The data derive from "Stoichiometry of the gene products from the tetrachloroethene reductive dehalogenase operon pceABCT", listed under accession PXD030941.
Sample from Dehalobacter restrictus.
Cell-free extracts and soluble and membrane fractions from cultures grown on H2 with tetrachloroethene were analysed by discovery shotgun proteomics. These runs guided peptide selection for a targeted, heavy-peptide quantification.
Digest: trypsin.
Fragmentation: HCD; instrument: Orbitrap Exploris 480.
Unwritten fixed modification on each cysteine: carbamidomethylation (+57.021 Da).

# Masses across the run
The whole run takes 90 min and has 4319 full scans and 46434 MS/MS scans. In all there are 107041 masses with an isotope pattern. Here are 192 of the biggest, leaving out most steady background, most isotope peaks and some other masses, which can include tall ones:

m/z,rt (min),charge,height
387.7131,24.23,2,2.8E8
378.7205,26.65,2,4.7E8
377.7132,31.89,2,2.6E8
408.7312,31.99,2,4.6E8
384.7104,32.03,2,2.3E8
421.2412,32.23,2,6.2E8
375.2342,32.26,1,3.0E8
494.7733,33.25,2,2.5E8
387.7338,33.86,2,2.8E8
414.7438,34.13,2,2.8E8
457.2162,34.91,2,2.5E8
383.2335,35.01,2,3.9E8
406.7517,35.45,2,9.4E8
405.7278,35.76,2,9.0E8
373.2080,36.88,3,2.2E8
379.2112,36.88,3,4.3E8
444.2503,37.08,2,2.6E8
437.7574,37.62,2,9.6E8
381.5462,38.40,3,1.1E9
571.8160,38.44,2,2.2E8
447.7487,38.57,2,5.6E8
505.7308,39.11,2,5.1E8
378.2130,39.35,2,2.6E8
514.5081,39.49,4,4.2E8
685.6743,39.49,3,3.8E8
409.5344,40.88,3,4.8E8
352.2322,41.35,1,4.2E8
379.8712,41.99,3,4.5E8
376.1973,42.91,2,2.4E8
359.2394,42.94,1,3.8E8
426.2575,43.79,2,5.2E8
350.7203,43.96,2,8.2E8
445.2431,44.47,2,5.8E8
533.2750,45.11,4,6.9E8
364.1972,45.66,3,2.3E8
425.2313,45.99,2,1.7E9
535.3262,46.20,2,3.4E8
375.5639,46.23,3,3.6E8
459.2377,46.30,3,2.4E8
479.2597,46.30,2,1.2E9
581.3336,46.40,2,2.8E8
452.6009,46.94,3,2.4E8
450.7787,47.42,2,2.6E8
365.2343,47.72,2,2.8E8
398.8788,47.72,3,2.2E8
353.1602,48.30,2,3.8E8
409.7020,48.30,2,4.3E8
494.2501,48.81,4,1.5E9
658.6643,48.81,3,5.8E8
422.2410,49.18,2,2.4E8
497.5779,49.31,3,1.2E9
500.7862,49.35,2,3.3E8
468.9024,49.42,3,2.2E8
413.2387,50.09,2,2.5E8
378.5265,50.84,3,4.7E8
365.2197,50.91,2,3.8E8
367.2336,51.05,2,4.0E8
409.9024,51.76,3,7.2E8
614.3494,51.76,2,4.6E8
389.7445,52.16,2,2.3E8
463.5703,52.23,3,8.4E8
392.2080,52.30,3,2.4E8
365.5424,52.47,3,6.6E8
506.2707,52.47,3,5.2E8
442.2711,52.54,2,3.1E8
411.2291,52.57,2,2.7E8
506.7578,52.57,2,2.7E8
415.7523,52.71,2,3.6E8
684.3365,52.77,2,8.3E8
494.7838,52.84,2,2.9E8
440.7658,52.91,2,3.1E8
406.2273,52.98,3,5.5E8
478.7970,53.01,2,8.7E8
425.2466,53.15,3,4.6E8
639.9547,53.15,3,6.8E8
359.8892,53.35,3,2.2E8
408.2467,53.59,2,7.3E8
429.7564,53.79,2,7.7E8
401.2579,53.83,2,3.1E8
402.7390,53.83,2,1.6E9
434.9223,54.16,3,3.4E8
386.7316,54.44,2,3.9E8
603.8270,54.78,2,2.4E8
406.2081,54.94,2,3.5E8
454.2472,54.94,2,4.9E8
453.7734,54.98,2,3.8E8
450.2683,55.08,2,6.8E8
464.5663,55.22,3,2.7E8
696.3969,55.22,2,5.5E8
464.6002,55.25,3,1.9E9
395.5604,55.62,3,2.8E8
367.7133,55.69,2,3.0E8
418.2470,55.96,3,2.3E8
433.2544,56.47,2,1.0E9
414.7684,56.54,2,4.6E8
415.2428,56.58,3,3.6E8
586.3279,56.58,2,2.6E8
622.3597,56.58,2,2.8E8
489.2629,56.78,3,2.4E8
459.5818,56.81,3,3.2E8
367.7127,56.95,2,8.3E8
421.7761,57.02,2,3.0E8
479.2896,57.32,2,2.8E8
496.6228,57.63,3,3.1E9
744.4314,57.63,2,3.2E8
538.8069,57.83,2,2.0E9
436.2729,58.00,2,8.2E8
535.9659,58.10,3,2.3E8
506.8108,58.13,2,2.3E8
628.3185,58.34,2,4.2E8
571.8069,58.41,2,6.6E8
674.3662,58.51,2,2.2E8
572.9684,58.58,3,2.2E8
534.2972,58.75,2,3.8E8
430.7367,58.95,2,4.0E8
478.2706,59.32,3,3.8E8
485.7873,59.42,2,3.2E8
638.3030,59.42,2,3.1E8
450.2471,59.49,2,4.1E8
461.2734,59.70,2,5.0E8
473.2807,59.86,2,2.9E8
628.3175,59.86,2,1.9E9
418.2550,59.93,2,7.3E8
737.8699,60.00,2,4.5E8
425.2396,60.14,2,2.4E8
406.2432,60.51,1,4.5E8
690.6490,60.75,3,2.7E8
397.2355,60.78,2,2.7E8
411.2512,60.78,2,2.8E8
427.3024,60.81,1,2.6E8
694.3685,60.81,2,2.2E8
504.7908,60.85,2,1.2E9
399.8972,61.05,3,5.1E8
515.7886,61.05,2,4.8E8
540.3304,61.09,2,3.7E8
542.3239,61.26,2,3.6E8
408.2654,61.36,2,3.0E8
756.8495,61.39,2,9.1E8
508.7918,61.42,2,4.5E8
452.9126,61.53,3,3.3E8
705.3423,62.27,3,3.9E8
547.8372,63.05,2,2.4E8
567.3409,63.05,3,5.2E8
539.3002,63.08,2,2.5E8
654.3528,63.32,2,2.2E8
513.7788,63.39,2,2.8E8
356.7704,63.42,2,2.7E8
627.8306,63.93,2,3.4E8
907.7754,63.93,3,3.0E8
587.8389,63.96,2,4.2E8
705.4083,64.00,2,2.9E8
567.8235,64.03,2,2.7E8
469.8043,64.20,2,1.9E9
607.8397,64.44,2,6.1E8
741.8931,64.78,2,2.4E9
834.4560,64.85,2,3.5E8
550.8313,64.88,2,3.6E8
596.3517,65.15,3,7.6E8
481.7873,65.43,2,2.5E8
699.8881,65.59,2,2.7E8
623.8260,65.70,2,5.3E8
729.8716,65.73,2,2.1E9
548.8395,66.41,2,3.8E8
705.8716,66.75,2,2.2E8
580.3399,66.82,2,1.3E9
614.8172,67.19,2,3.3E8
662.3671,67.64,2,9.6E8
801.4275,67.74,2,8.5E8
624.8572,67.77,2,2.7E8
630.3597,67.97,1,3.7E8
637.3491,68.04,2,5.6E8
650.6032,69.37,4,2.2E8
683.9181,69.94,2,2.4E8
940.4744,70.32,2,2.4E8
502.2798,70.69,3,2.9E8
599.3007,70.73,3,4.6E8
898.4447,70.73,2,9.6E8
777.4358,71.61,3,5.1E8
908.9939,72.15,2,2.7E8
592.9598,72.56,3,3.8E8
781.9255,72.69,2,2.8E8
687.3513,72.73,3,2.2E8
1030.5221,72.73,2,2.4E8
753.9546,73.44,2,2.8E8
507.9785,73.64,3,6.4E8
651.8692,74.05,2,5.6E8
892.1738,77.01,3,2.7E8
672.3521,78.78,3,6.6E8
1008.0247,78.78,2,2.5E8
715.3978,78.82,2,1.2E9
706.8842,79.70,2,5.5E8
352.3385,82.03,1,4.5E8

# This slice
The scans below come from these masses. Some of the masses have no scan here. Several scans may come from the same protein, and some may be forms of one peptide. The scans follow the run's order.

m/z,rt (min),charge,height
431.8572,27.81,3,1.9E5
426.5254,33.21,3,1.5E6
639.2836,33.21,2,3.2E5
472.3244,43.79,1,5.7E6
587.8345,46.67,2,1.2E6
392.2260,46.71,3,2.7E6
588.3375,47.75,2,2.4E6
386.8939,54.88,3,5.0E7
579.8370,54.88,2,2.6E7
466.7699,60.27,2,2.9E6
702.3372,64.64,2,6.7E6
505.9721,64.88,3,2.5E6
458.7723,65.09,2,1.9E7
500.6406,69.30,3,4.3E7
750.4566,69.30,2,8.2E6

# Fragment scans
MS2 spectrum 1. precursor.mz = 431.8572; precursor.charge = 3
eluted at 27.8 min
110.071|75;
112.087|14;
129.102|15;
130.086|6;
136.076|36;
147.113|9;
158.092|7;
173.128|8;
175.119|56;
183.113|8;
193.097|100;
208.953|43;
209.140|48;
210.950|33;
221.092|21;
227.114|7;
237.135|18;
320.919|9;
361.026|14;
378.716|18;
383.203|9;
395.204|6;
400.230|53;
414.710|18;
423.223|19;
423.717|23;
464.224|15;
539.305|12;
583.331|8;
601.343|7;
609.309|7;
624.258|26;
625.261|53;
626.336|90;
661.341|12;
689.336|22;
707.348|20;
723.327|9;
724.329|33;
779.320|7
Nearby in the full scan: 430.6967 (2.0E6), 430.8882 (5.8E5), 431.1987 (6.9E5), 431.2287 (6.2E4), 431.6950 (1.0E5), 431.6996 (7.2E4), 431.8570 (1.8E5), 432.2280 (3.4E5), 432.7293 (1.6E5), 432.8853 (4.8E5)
Ions assigned:
147.11,y1
779.32,y6
129.10,y1-H2O
130.09,y1-NH3
110.07,imm H
Peptide: ENATVTM(ox)CHSK (toss-up, 60%)
Source protein: Bifunctional protein FolD (folD, A0A857DF67), if the peptide is right

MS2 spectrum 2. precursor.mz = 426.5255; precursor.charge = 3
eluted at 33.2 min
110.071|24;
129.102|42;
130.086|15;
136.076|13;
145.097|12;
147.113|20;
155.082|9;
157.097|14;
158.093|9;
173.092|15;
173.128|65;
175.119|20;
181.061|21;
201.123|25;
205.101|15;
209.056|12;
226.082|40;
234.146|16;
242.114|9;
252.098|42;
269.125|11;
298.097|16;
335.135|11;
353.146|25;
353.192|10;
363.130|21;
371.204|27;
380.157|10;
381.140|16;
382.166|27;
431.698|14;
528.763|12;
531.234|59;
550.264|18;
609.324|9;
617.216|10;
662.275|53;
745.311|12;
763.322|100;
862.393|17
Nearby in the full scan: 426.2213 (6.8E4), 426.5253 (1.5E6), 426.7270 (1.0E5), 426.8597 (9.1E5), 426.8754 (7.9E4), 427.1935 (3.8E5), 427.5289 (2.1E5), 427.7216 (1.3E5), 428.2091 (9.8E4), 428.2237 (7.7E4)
Ions assigned:
147.11,y1
234.15,y2
371.20,y3
531.23,y4
662.28,y5
763.32,y6
382.17,y6++
862.39,y7
431.70,y7++
129.10,y1-H2O
130.09,y1-NH3
353.19,y3-H2O
745.31,y6-H2O
226.08,b2-H2O
145.10,internal-AT-CO
155.08,internal-AT-H2O
173.09,internal-AT
173.13,internal-TV-CO
201.12,internal-TV
298.10,internal-CH
110.07,imm H
Peptide: ENATVTMCHSK (near certain, 99%)
Source protein: Bifunctional protein FolD (folD, A0A857DF67)

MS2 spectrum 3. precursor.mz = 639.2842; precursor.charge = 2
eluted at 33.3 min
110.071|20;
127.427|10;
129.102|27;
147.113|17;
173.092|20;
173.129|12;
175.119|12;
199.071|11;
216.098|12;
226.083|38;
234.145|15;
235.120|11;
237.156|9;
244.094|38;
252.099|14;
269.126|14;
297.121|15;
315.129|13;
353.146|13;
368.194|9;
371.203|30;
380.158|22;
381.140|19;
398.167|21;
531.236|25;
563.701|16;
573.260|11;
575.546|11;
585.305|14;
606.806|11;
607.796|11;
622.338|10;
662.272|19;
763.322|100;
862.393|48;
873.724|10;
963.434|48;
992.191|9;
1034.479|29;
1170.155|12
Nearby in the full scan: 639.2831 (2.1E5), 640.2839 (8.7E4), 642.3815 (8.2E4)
The same neutral mass as scan 2, at another charge and at about the same time. Shared peaks include scan 2's y1, y2, y3, y4, y5, y6 and y7.
Ions assigned:
147.11,y1
234.15,y2
371.20,y3
531.24,y4
662.27,y5
763.32,y6
862.39,y7
963.43,y8
1034.48,y9
244.09,b2
315.13,b3
129.10,y1-H2O
226.08,b2-H2O
297.12,b3-H2O
398.17,b4-H2O
216.10,a2
173.09,internal-AT
110.07,imm H
Peptide: ENATVTMCHSK (near certain, 99%)
Source protein: Bifunctional protein FolD (folD, A0A857DF67)

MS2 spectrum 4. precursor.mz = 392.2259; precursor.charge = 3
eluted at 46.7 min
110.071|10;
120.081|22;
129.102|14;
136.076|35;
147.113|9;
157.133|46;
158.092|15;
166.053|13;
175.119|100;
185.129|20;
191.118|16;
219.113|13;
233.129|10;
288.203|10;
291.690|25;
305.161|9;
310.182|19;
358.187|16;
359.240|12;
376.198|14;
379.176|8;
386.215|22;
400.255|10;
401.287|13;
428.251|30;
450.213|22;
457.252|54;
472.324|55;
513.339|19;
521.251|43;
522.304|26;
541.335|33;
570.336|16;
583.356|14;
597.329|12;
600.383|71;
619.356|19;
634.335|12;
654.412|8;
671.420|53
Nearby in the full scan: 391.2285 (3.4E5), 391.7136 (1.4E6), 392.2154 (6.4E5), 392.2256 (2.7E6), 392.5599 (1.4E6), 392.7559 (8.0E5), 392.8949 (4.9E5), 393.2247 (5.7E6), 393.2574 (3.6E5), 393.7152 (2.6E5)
Ions assigned:
175.12,y1
379.18,y3
450.21,y4
521.25,y5
634.34,y6
428.25,b4
541.34,b5
158.09,y1-NH3
386.22,y4-CH4SO
457.25,y5-CH4SO
570.34,y6-CH4SO
400.26,a4
513.34,a5
Peptide: KADIIIAAM(ox)GR (near certain, 99%)
Source protein: Bifunctional protein FolD (folD, A0A857DF67)

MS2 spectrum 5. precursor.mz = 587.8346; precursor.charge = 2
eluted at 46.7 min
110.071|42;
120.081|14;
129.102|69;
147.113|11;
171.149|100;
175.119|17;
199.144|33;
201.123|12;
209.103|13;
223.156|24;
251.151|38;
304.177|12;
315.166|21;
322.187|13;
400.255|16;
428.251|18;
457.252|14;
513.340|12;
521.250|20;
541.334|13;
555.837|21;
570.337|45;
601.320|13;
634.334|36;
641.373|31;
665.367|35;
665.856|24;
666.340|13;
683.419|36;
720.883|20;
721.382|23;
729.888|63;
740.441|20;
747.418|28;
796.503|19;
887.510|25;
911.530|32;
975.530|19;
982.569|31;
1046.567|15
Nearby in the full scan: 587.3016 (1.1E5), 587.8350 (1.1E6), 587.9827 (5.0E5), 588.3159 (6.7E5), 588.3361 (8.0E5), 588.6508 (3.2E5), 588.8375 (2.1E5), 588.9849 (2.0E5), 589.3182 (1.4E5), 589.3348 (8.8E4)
The same neutral mass as scan 4, at another charge and at about the same time. The peaks in common include scan 4's b4, b5, y1, y5 and y6.
Ions assigned:
175.12,y1
521.25,y5
634.33,y6
747.42,y7
975.53,y9
1046.57,y10
315.17,b3
428.25,b4
541.33,b5
457.25,y5-CH4SO
570.34,y6-CH4SO
683.42,y7-CH4SO
796.50,y8-CH4SO
911.53,y9-CH4SO
982.57,y10-CH4SO
400.26,a4
513.34,a5
555.84,parent-CH4SO++
Peptide: KADIIIAAM(ox)GR (near certain, 99%)
Source protein: Bifunctional protein FolD (folD, A0A857DF67)

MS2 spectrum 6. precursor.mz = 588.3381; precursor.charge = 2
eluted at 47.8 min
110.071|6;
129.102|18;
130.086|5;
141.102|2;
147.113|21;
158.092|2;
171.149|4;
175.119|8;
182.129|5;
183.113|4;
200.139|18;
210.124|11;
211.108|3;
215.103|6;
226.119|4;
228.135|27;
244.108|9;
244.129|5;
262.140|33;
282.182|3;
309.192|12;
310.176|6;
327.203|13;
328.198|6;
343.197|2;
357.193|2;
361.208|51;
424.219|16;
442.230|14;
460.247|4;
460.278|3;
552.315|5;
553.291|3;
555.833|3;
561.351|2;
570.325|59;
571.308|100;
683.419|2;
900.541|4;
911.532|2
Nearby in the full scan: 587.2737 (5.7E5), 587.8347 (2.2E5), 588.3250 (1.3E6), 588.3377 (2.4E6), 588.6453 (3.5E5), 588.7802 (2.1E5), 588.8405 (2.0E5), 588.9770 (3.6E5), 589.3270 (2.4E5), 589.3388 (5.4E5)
Ions assigned: none
Peptide: no confident match

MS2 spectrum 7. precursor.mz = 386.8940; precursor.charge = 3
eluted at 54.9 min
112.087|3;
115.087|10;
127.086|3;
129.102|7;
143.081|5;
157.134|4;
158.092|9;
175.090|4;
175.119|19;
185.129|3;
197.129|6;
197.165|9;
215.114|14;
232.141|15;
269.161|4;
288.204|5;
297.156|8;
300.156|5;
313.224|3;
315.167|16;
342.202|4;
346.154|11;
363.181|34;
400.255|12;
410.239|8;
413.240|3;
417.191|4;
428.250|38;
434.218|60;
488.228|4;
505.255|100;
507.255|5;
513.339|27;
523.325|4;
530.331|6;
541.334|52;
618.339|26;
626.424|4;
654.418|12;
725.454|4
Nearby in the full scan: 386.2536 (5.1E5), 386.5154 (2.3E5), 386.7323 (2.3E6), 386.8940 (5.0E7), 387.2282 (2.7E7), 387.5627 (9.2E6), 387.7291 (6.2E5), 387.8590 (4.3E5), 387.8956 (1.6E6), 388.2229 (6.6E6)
Relative to scan 5, this peptide measures about 15.99 Da lighter. The peaks in common include scan 5's b3, b4, b5 and y1. Moved by the same mass: that scan's y5 to 505.26, y6 to 618.34.
Ions assigned:
175.12,y1
232.14,y2
363.18,y3
434.22,y4
505.26,y5
618.34,y6
315.17,b3
428.25,b4
541.33,b5
654.42,b6
725.45,b7
158.09,y1-NH3
215.11,y2-NH3
346.15,y3-NH3
417.19,y4-NH3
488.23,y5-NH3
297.16,b3-H2O
410.24,b4-H2O
523.33,b5-H2O
400.26,a4
513.34,a5
626.42,a6
115.09,internal-AA-CO
143.08,internal-AA
157.13,internal-IA-CO
185.13,internal-IA
300.16,internal-ADI
342.20,internal-DII
413.24,internal-ADII
112.09,imm R-NH3
Peptide: KADIIIAAMGR (near certain, 99%)
Source protein: Bifunctional protein FolD (folD, A0A857DF67)

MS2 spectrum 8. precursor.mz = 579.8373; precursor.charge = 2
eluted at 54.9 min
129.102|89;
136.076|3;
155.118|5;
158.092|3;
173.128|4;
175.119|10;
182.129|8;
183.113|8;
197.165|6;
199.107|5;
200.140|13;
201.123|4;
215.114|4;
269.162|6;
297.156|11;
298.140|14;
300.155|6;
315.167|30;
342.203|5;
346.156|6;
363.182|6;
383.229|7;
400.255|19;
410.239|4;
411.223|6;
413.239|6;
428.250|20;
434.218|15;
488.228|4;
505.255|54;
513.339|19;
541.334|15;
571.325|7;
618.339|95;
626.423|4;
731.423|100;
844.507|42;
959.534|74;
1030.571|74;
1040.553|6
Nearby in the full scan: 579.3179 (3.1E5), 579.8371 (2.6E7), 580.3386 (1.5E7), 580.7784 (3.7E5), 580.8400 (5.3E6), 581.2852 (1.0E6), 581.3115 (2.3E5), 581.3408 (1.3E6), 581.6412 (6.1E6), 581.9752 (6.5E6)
Same neutral mass as scan 7, at another charge and at about the same time. Recurring here: that scan's b3, b4, b5, y1, y3, y4, y5 and y6.
Ions assigned:
175.12,y1
363.18,y3
434.22,y4
505.26,y5
618.34,y6
731.42,y7
844.51,y8
959.53,y9
1030.57,y10
200.14,b2
315.17,b3
428.25,b4
541.33,b5
158.09,y1-NH3
215.11,y2-NH3
346.16,y3-NH3
488.23,y5-NH3
182.13,b2-H2O
183.11,b2-NH3
297.16,b3-H2O
298.14,b3-NH3
410.24,b4-H2O
411.22,b4-NH3
400.26,a4
513.34,a5
571.33,parent-NH3++
300.16,internal-ADI
342.20,internal-DII
413.24,internal-ADII
Peptide: KADIIIAAMGR (near certain, 99%)
Source protein: Bifunctional protein FolD (folD, A0A857DF67)

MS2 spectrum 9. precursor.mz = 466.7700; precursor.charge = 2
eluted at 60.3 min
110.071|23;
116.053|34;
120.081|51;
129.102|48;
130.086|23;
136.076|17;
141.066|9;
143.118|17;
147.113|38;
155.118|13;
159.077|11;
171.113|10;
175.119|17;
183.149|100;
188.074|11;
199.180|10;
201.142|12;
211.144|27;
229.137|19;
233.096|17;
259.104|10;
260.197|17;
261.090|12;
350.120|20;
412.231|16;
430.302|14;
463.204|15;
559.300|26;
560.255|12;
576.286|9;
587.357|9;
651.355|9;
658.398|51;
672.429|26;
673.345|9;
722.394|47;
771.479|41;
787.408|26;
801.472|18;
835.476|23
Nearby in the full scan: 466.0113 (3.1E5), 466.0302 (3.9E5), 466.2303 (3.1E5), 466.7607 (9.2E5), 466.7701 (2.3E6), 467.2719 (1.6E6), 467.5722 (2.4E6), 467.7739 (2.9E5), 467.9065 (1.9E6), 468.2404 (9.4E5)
Ions assigned:
147.11,y1
260.20,y2
651.36,y5
722.39,y6
835.48,y7
211.14,b2
560.26,b5
673.35,b6
129.10,y1-H2O
130.09,y1-NH3
587.36,y5-CH4SO
658.40,y6-CH4SO
771.48,y7-CH4SO
183.15,a2
350.12,internal-AM(ox)M
463.20,internal-LAM(ox)M
Peptide: PLAM(ox)MLLK (toss-up, 50%); or PLAMM(ox)LLK (toss-up, 50%)
These differ only in where the modification sits.
Source protein: Bifunctional protein FolD (folD, A0A857DF67)

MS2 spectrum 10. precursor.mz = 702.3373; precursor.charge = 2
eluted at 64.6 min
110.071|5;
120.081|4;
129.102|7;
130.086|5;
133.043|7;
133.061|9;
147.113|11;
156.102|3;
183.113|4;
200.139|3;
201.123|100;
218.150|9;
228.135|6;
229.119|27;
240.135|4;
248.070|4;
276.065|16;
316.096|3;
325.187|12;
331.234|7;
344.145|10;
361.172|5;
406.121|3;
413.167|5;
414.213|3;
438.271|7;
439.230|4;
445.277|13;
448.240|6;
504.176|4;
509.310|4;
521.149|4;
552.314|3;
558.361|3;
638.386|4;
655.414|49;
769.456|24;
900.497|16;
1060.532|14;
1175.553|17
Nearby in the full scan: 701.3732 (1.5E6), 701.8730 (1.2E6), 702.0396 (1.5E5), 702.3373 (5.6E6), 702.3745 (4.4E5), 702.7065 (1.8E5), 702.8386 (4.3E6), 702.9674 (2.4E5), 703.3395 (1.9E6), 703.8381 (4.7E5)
Ions assigned:
147.11,y1
218.15,y2
331.23,y3
445.28,y4
558.36,y5
655.41,y6
769.46,y7
900.50,y8
1060.53,y9
1175.55,y10
229.12,b2
344.15,b3
504.18,b4
129.10,y1-H2O
130.09,y1-NH3
200.14,y2-H2O
638.39,y6-NH3
201.12,a2
228.14,internal-LN
248.07,internal-DC-CO
276.07,internal-DC
325.19,internal-NPL
406.12,internal-CMN
438.27,internal-PLNL
439.23,internal-NPLN
509.31,internal-PLNLA
521.15,internal-DCMN
133.04,imm C(cam)
Peptide: DIDCMNPLNLAK (near certain, 99%)
Source protein: Bifunctional protein FolD (folD, A0A857DF67)

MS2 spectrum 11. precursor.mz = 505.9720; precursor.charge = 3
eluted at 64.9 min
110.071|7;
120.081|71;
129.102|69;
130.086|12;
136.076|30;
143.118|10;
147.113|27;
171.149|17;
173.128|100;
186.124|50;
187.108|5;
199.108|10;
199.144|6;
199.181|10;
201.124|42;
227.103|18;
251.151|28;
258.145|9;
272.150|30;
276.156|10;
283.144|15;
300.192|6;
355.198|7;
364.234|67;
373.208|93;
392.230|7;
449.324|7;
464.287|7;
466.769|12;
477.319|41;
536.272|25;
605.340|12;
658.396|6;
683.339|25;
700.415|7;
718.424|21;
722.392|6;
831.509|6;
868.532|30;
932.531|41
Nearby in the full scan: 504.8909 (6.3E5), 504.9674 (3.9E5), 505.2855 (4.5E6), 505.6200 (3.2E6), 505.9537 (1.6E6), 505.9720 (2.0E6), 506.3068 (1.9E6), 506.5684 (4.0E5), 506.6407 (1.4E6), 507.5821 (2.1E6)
Ions assigned:
147.11,y1
722.39,y6
932.53,y8
466.77,y8++
658.40,y12++
201.12,b2
300.19,b3
129.10,y1-H2O
130.09,y1-NH3
868.53,y8-CH4SO
173.13,a2
Peptide: SLVVGKPLAM(ox)MLLK (toss-up, 45%); or SLVVGKPLAMM(ox)LLK (toss-up, 40%)
These differ only in where the modification sits.
Source protein: Bifunctional protein FolD (folD, A0A857DF67)
Further peaks fit a co-eluting peptide: LHLIPSGIFYPEK, charge 3, m/z 505.29; its peaks: b2 251.15, y2 276.16, b3 364.23, y3 373.21, b4 477.32, y4 536.27, y5 683.34, b7 718.42, b8 831.51

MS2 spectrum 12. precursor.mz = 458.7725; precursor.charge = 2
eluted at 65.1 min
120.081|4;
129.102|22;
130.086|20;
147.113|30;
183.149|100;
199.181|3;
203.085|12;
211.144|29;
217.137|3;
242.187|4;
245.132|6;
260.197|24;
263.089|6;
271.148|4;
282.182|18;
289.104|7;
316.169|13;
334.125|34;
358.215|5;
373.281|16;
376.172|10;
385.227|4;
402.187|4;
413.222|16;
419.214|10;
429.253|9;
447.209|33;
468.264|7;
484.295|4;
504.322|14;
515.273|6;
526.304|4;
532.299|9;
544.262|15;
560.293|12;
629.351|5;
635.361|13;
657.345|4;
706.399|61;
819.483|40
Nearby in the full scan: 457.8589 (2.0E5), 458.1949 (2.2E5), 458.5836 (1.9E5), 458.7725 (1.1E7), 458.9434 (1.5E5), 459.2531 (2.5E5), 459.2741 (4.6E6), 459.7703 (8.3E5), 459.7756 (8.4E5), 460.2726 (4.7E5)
Ions assigned:
147.11,y1
260.20,y2
373.28,y3
504.32,y4
635.36,y5
706.40,y6
819.48,y7
211.14,b2
282.18,b3
413.22,b4
544.26,b5
657.35,b6
129.10,y1-H2O
130.09,y1-NH3
242.19,y2-H2O
183.15,a2
385.23,a4
629.35,a6
203.09,internal-AM
217.14,internal-ML-CO
245.13,internal-ML
263.09,internal-MM
316.17,internal-LAM
334.13,internal-AMM
358.22,internal-MLL
376.17,internal-MML
447.21,internal-LAMM
Peptide: PLAMMLLK (near certain, 99%)
Source protein: Bifunctional protein FolD (folD, A0A857DF67)

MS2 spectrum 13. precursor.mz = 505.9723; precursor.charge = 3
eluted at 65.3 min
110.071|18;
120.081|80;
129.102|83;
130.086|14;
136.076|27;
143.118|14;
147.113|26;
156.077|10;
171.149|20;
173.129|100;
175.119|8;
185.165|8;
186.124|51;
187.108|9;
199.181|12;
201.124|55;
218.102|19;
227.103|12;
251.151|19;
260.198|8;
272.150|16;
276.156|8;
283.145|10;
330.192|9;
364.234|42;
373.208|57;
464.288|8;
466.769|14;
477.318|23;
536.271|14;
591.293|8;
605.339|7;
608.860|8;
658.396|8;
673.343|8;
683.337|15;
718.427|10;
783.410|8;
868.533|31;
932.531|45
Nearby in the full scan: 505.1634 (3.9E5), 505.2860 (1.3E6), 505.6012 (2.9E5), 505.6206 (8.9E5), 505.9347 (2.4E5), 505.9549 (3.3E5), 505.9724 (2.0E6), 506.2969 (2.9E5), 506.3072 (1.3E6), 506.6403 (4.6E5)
Ions assigned:
147.11,y1
260.20,y2
932.53,y8
466.77,y8++
608.86,y11++
658.40,y12++
201.12,b2
129.10,y1-H2O
130.09,y1-NH3
868.53,y8-CH4SO
173.13,a2
673.34,internal-PLAM(ox)ML
Peptide: SLVVGKPLAM(ox)MLLK (toss-up, 60%); or SLVVGKPLAMM(ox)LLK (long shot, 30%)
These differ only in where the modification sits.
Source protein: Bifunctional protein FolD (folD, A0A857DF67)
Further peaks fit a co-eluting peptide: LHLIPSGIFYPEK, charge 3, m/z 505.29; its peaks: b2 251.15, y2 276.16, b3 364.23, y3 373.21, b4 477.32, y4 536.27, y5 683.34, b7 718.43

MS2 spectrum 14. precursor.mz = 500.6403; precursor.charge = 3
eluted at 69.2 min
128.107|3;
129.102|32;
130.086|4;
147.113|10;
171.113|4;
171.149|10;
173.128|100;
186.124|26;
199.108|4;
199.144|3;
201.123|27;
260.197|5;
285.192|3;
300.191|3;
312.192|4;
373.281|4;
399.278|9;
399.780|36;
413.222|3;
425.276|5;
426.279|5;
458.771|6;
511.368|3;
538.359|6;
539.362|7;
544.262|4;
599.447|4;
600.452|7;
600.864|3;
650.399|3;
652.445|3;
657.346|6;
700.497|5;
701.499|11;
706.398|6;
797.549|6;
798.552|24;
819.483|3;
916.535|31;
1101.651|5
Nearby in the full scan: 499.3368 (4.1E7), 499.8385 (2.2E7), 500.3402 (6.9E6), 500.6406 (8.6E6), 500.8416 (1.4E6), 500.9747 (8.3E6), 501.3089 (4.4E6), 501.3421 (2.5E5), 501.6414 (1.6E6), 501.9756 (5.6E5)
Compared with scan 12, this peptide measures about 583.37 Da heavier. Recurring here: scan 12's y1, y2, y3, y6 and y7.
Ions assigned:
147.11,y1
260.20,y2
373.28,y3
706.40,y6
819.48,y7
916.54,y8
458.77,y8++
1101.65,y10
600.86,y11++
650.40,y12++
201.12,b2
300.19,b3
129.10,y1-H2O
130.09,y1-NH3
173.13,a2
171.15,internal-VV-CO
186.12,internal-GK
199.14,internal-VV
285.19,internal-VGK
413.22,internal-PLAM
544.26,internal-PLAMM
657.35,internal-PLAMML
Peptide: SLVVGKPLAMMLLK (near certain, 99%)
Source protein: Bifunctional protein FolD (folD, A0A857DF67)

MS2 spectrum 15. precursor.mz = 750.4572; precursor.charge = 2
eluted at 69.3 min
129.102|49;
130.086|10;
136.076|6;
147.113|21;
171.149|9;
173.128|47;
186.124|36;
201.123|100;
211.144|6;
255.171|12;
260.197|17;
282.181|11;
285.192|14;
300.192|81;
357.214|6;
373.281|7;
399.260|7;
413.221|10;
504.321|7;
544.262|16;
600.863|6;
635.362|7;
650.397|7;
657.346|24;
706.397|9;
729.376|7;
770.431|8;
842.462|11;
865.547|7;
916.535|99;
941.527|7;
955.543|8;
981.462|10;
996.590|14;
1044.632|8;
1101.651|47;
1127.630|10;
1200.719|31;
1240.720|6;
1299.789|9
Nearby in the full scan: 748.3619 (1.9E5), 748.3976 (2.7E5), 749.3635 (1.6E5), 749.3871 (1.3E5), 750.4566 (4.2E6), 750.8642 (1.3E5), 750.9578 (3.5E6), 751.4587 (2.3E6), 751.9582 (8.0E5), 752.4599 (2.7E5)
Same neutral mass as scan 14, in a different charge state and at about the same time. The peaks in common include scan 14's y1, y2, y3, y6, y8, y10, y11++ and y12++.
Ions assigned:
147.11,y1
260.20,y2
373.28,y3
504.32,y4
635.36,y5
706.40,y6
916.54,y8
1044.63,y9
1101.65,y10
1200.72,y11
600.86,y11++
1299.79,y12
650.40,y12++
201.12,b2
300.19,b3
399.26,b4
865.55,b9
996.59,b10
1127.63,b11
1240.72,b12
129.10,y1-H2O
130.09,y1-NH3
282.18,b3-H2O
173.13,a2
186.12,internal-GK
211.14,internal-PL
285.19,internal-VGK
413.22,internal-PLAM
544.26,internal-PLAMM
657.35,internal-PLAMML
Peptide: SLVVGKPLAMMLLK (near certain, 99%)
Source protein: Bifunctional protein FolD (folD, A0A857DF67)

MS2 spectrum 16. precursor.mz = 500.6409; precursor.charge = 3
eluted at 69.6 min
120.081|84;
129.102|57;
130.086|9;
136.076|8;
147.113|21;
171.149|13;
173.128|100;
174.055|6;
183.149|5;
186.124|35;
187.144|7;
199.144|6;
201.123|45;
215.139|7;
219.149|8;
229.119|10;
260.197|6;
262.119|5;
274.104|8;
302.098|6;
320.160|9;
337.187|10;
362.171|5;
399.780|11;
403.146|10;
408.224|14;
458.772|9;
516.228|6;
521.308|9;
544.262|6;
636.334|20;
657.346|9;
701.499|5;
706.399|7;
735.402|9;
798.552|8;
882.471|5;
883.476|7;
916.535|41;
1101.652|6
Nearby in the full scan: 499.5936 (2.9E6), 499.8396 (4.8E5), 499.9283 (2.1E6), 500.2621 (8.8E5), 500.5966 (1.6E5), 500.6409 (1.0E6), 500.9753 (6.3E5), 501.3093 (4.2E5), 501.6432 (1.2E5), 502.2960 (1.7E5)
Same neutral mass as scan 15, in a different charge state and at about the same time. The peaks in common include that scan's b2, y1, y2, y6, y8 and y10.
Ions assigned:
147.11,y1
260.20,y2
187.14,y3++
706.40,y6
916.54,y8
458.77,y8++
1101.65,y10
201.12,b2
129.10,y1-H2O
130.09,y1-NH3
173.13,a2
544.26,internal-PLAMM
657.35,internal-PLAMML
Peptide: SLVVGKPLAMMLLK (near certain, 99%)
Source protein: Bifunctional protein FolD (folD, A0A857DF67)

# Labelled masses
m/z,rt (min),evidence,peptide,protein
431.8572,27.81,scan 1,ENATVTM(ox)CHSK (uncertain),"folD, if the peptide is right"
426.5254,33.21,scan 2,ENATVTMCHSK,folD
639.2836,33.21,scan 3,ENATVTMCHSK,folD
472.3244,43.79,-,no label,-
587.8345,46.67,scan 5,KADIIIAAM(ox)GR,folD
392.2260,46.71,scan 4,KADIIIAAM(ox)GR,folD
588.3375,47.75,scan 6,no label,-
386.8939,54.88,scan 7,KADIIIAAMGR,folD
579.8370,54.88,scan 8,KADIIIAAMGR,folD
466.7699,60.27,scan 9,PLAM(ox)MLLK (site uncertain),folD
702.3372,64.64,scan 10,DIDCMNPLNLAK,folD
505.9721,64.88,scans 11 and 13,SLVVGKPLAM(ox)MLLK (site uncertain),folD
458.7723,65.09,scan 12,PLAMMLLK,folD
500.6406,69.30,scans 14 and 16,SLVVGKPLAMMLLK,folD
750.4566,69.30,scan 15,SLVVGKPLAMMLLK,folD

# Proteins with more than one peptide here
- Scans 2, 3, 4, 5, 7, 8, 9, 10, 11, 12, 13, 14, 15 and 16: 5 peptides of Bifunctional protein FolD (folD, A0A857DF67). These scans cover residues 117-128, 167-191 and 201-211 of its 283 residues. Scan 1 may belong here too.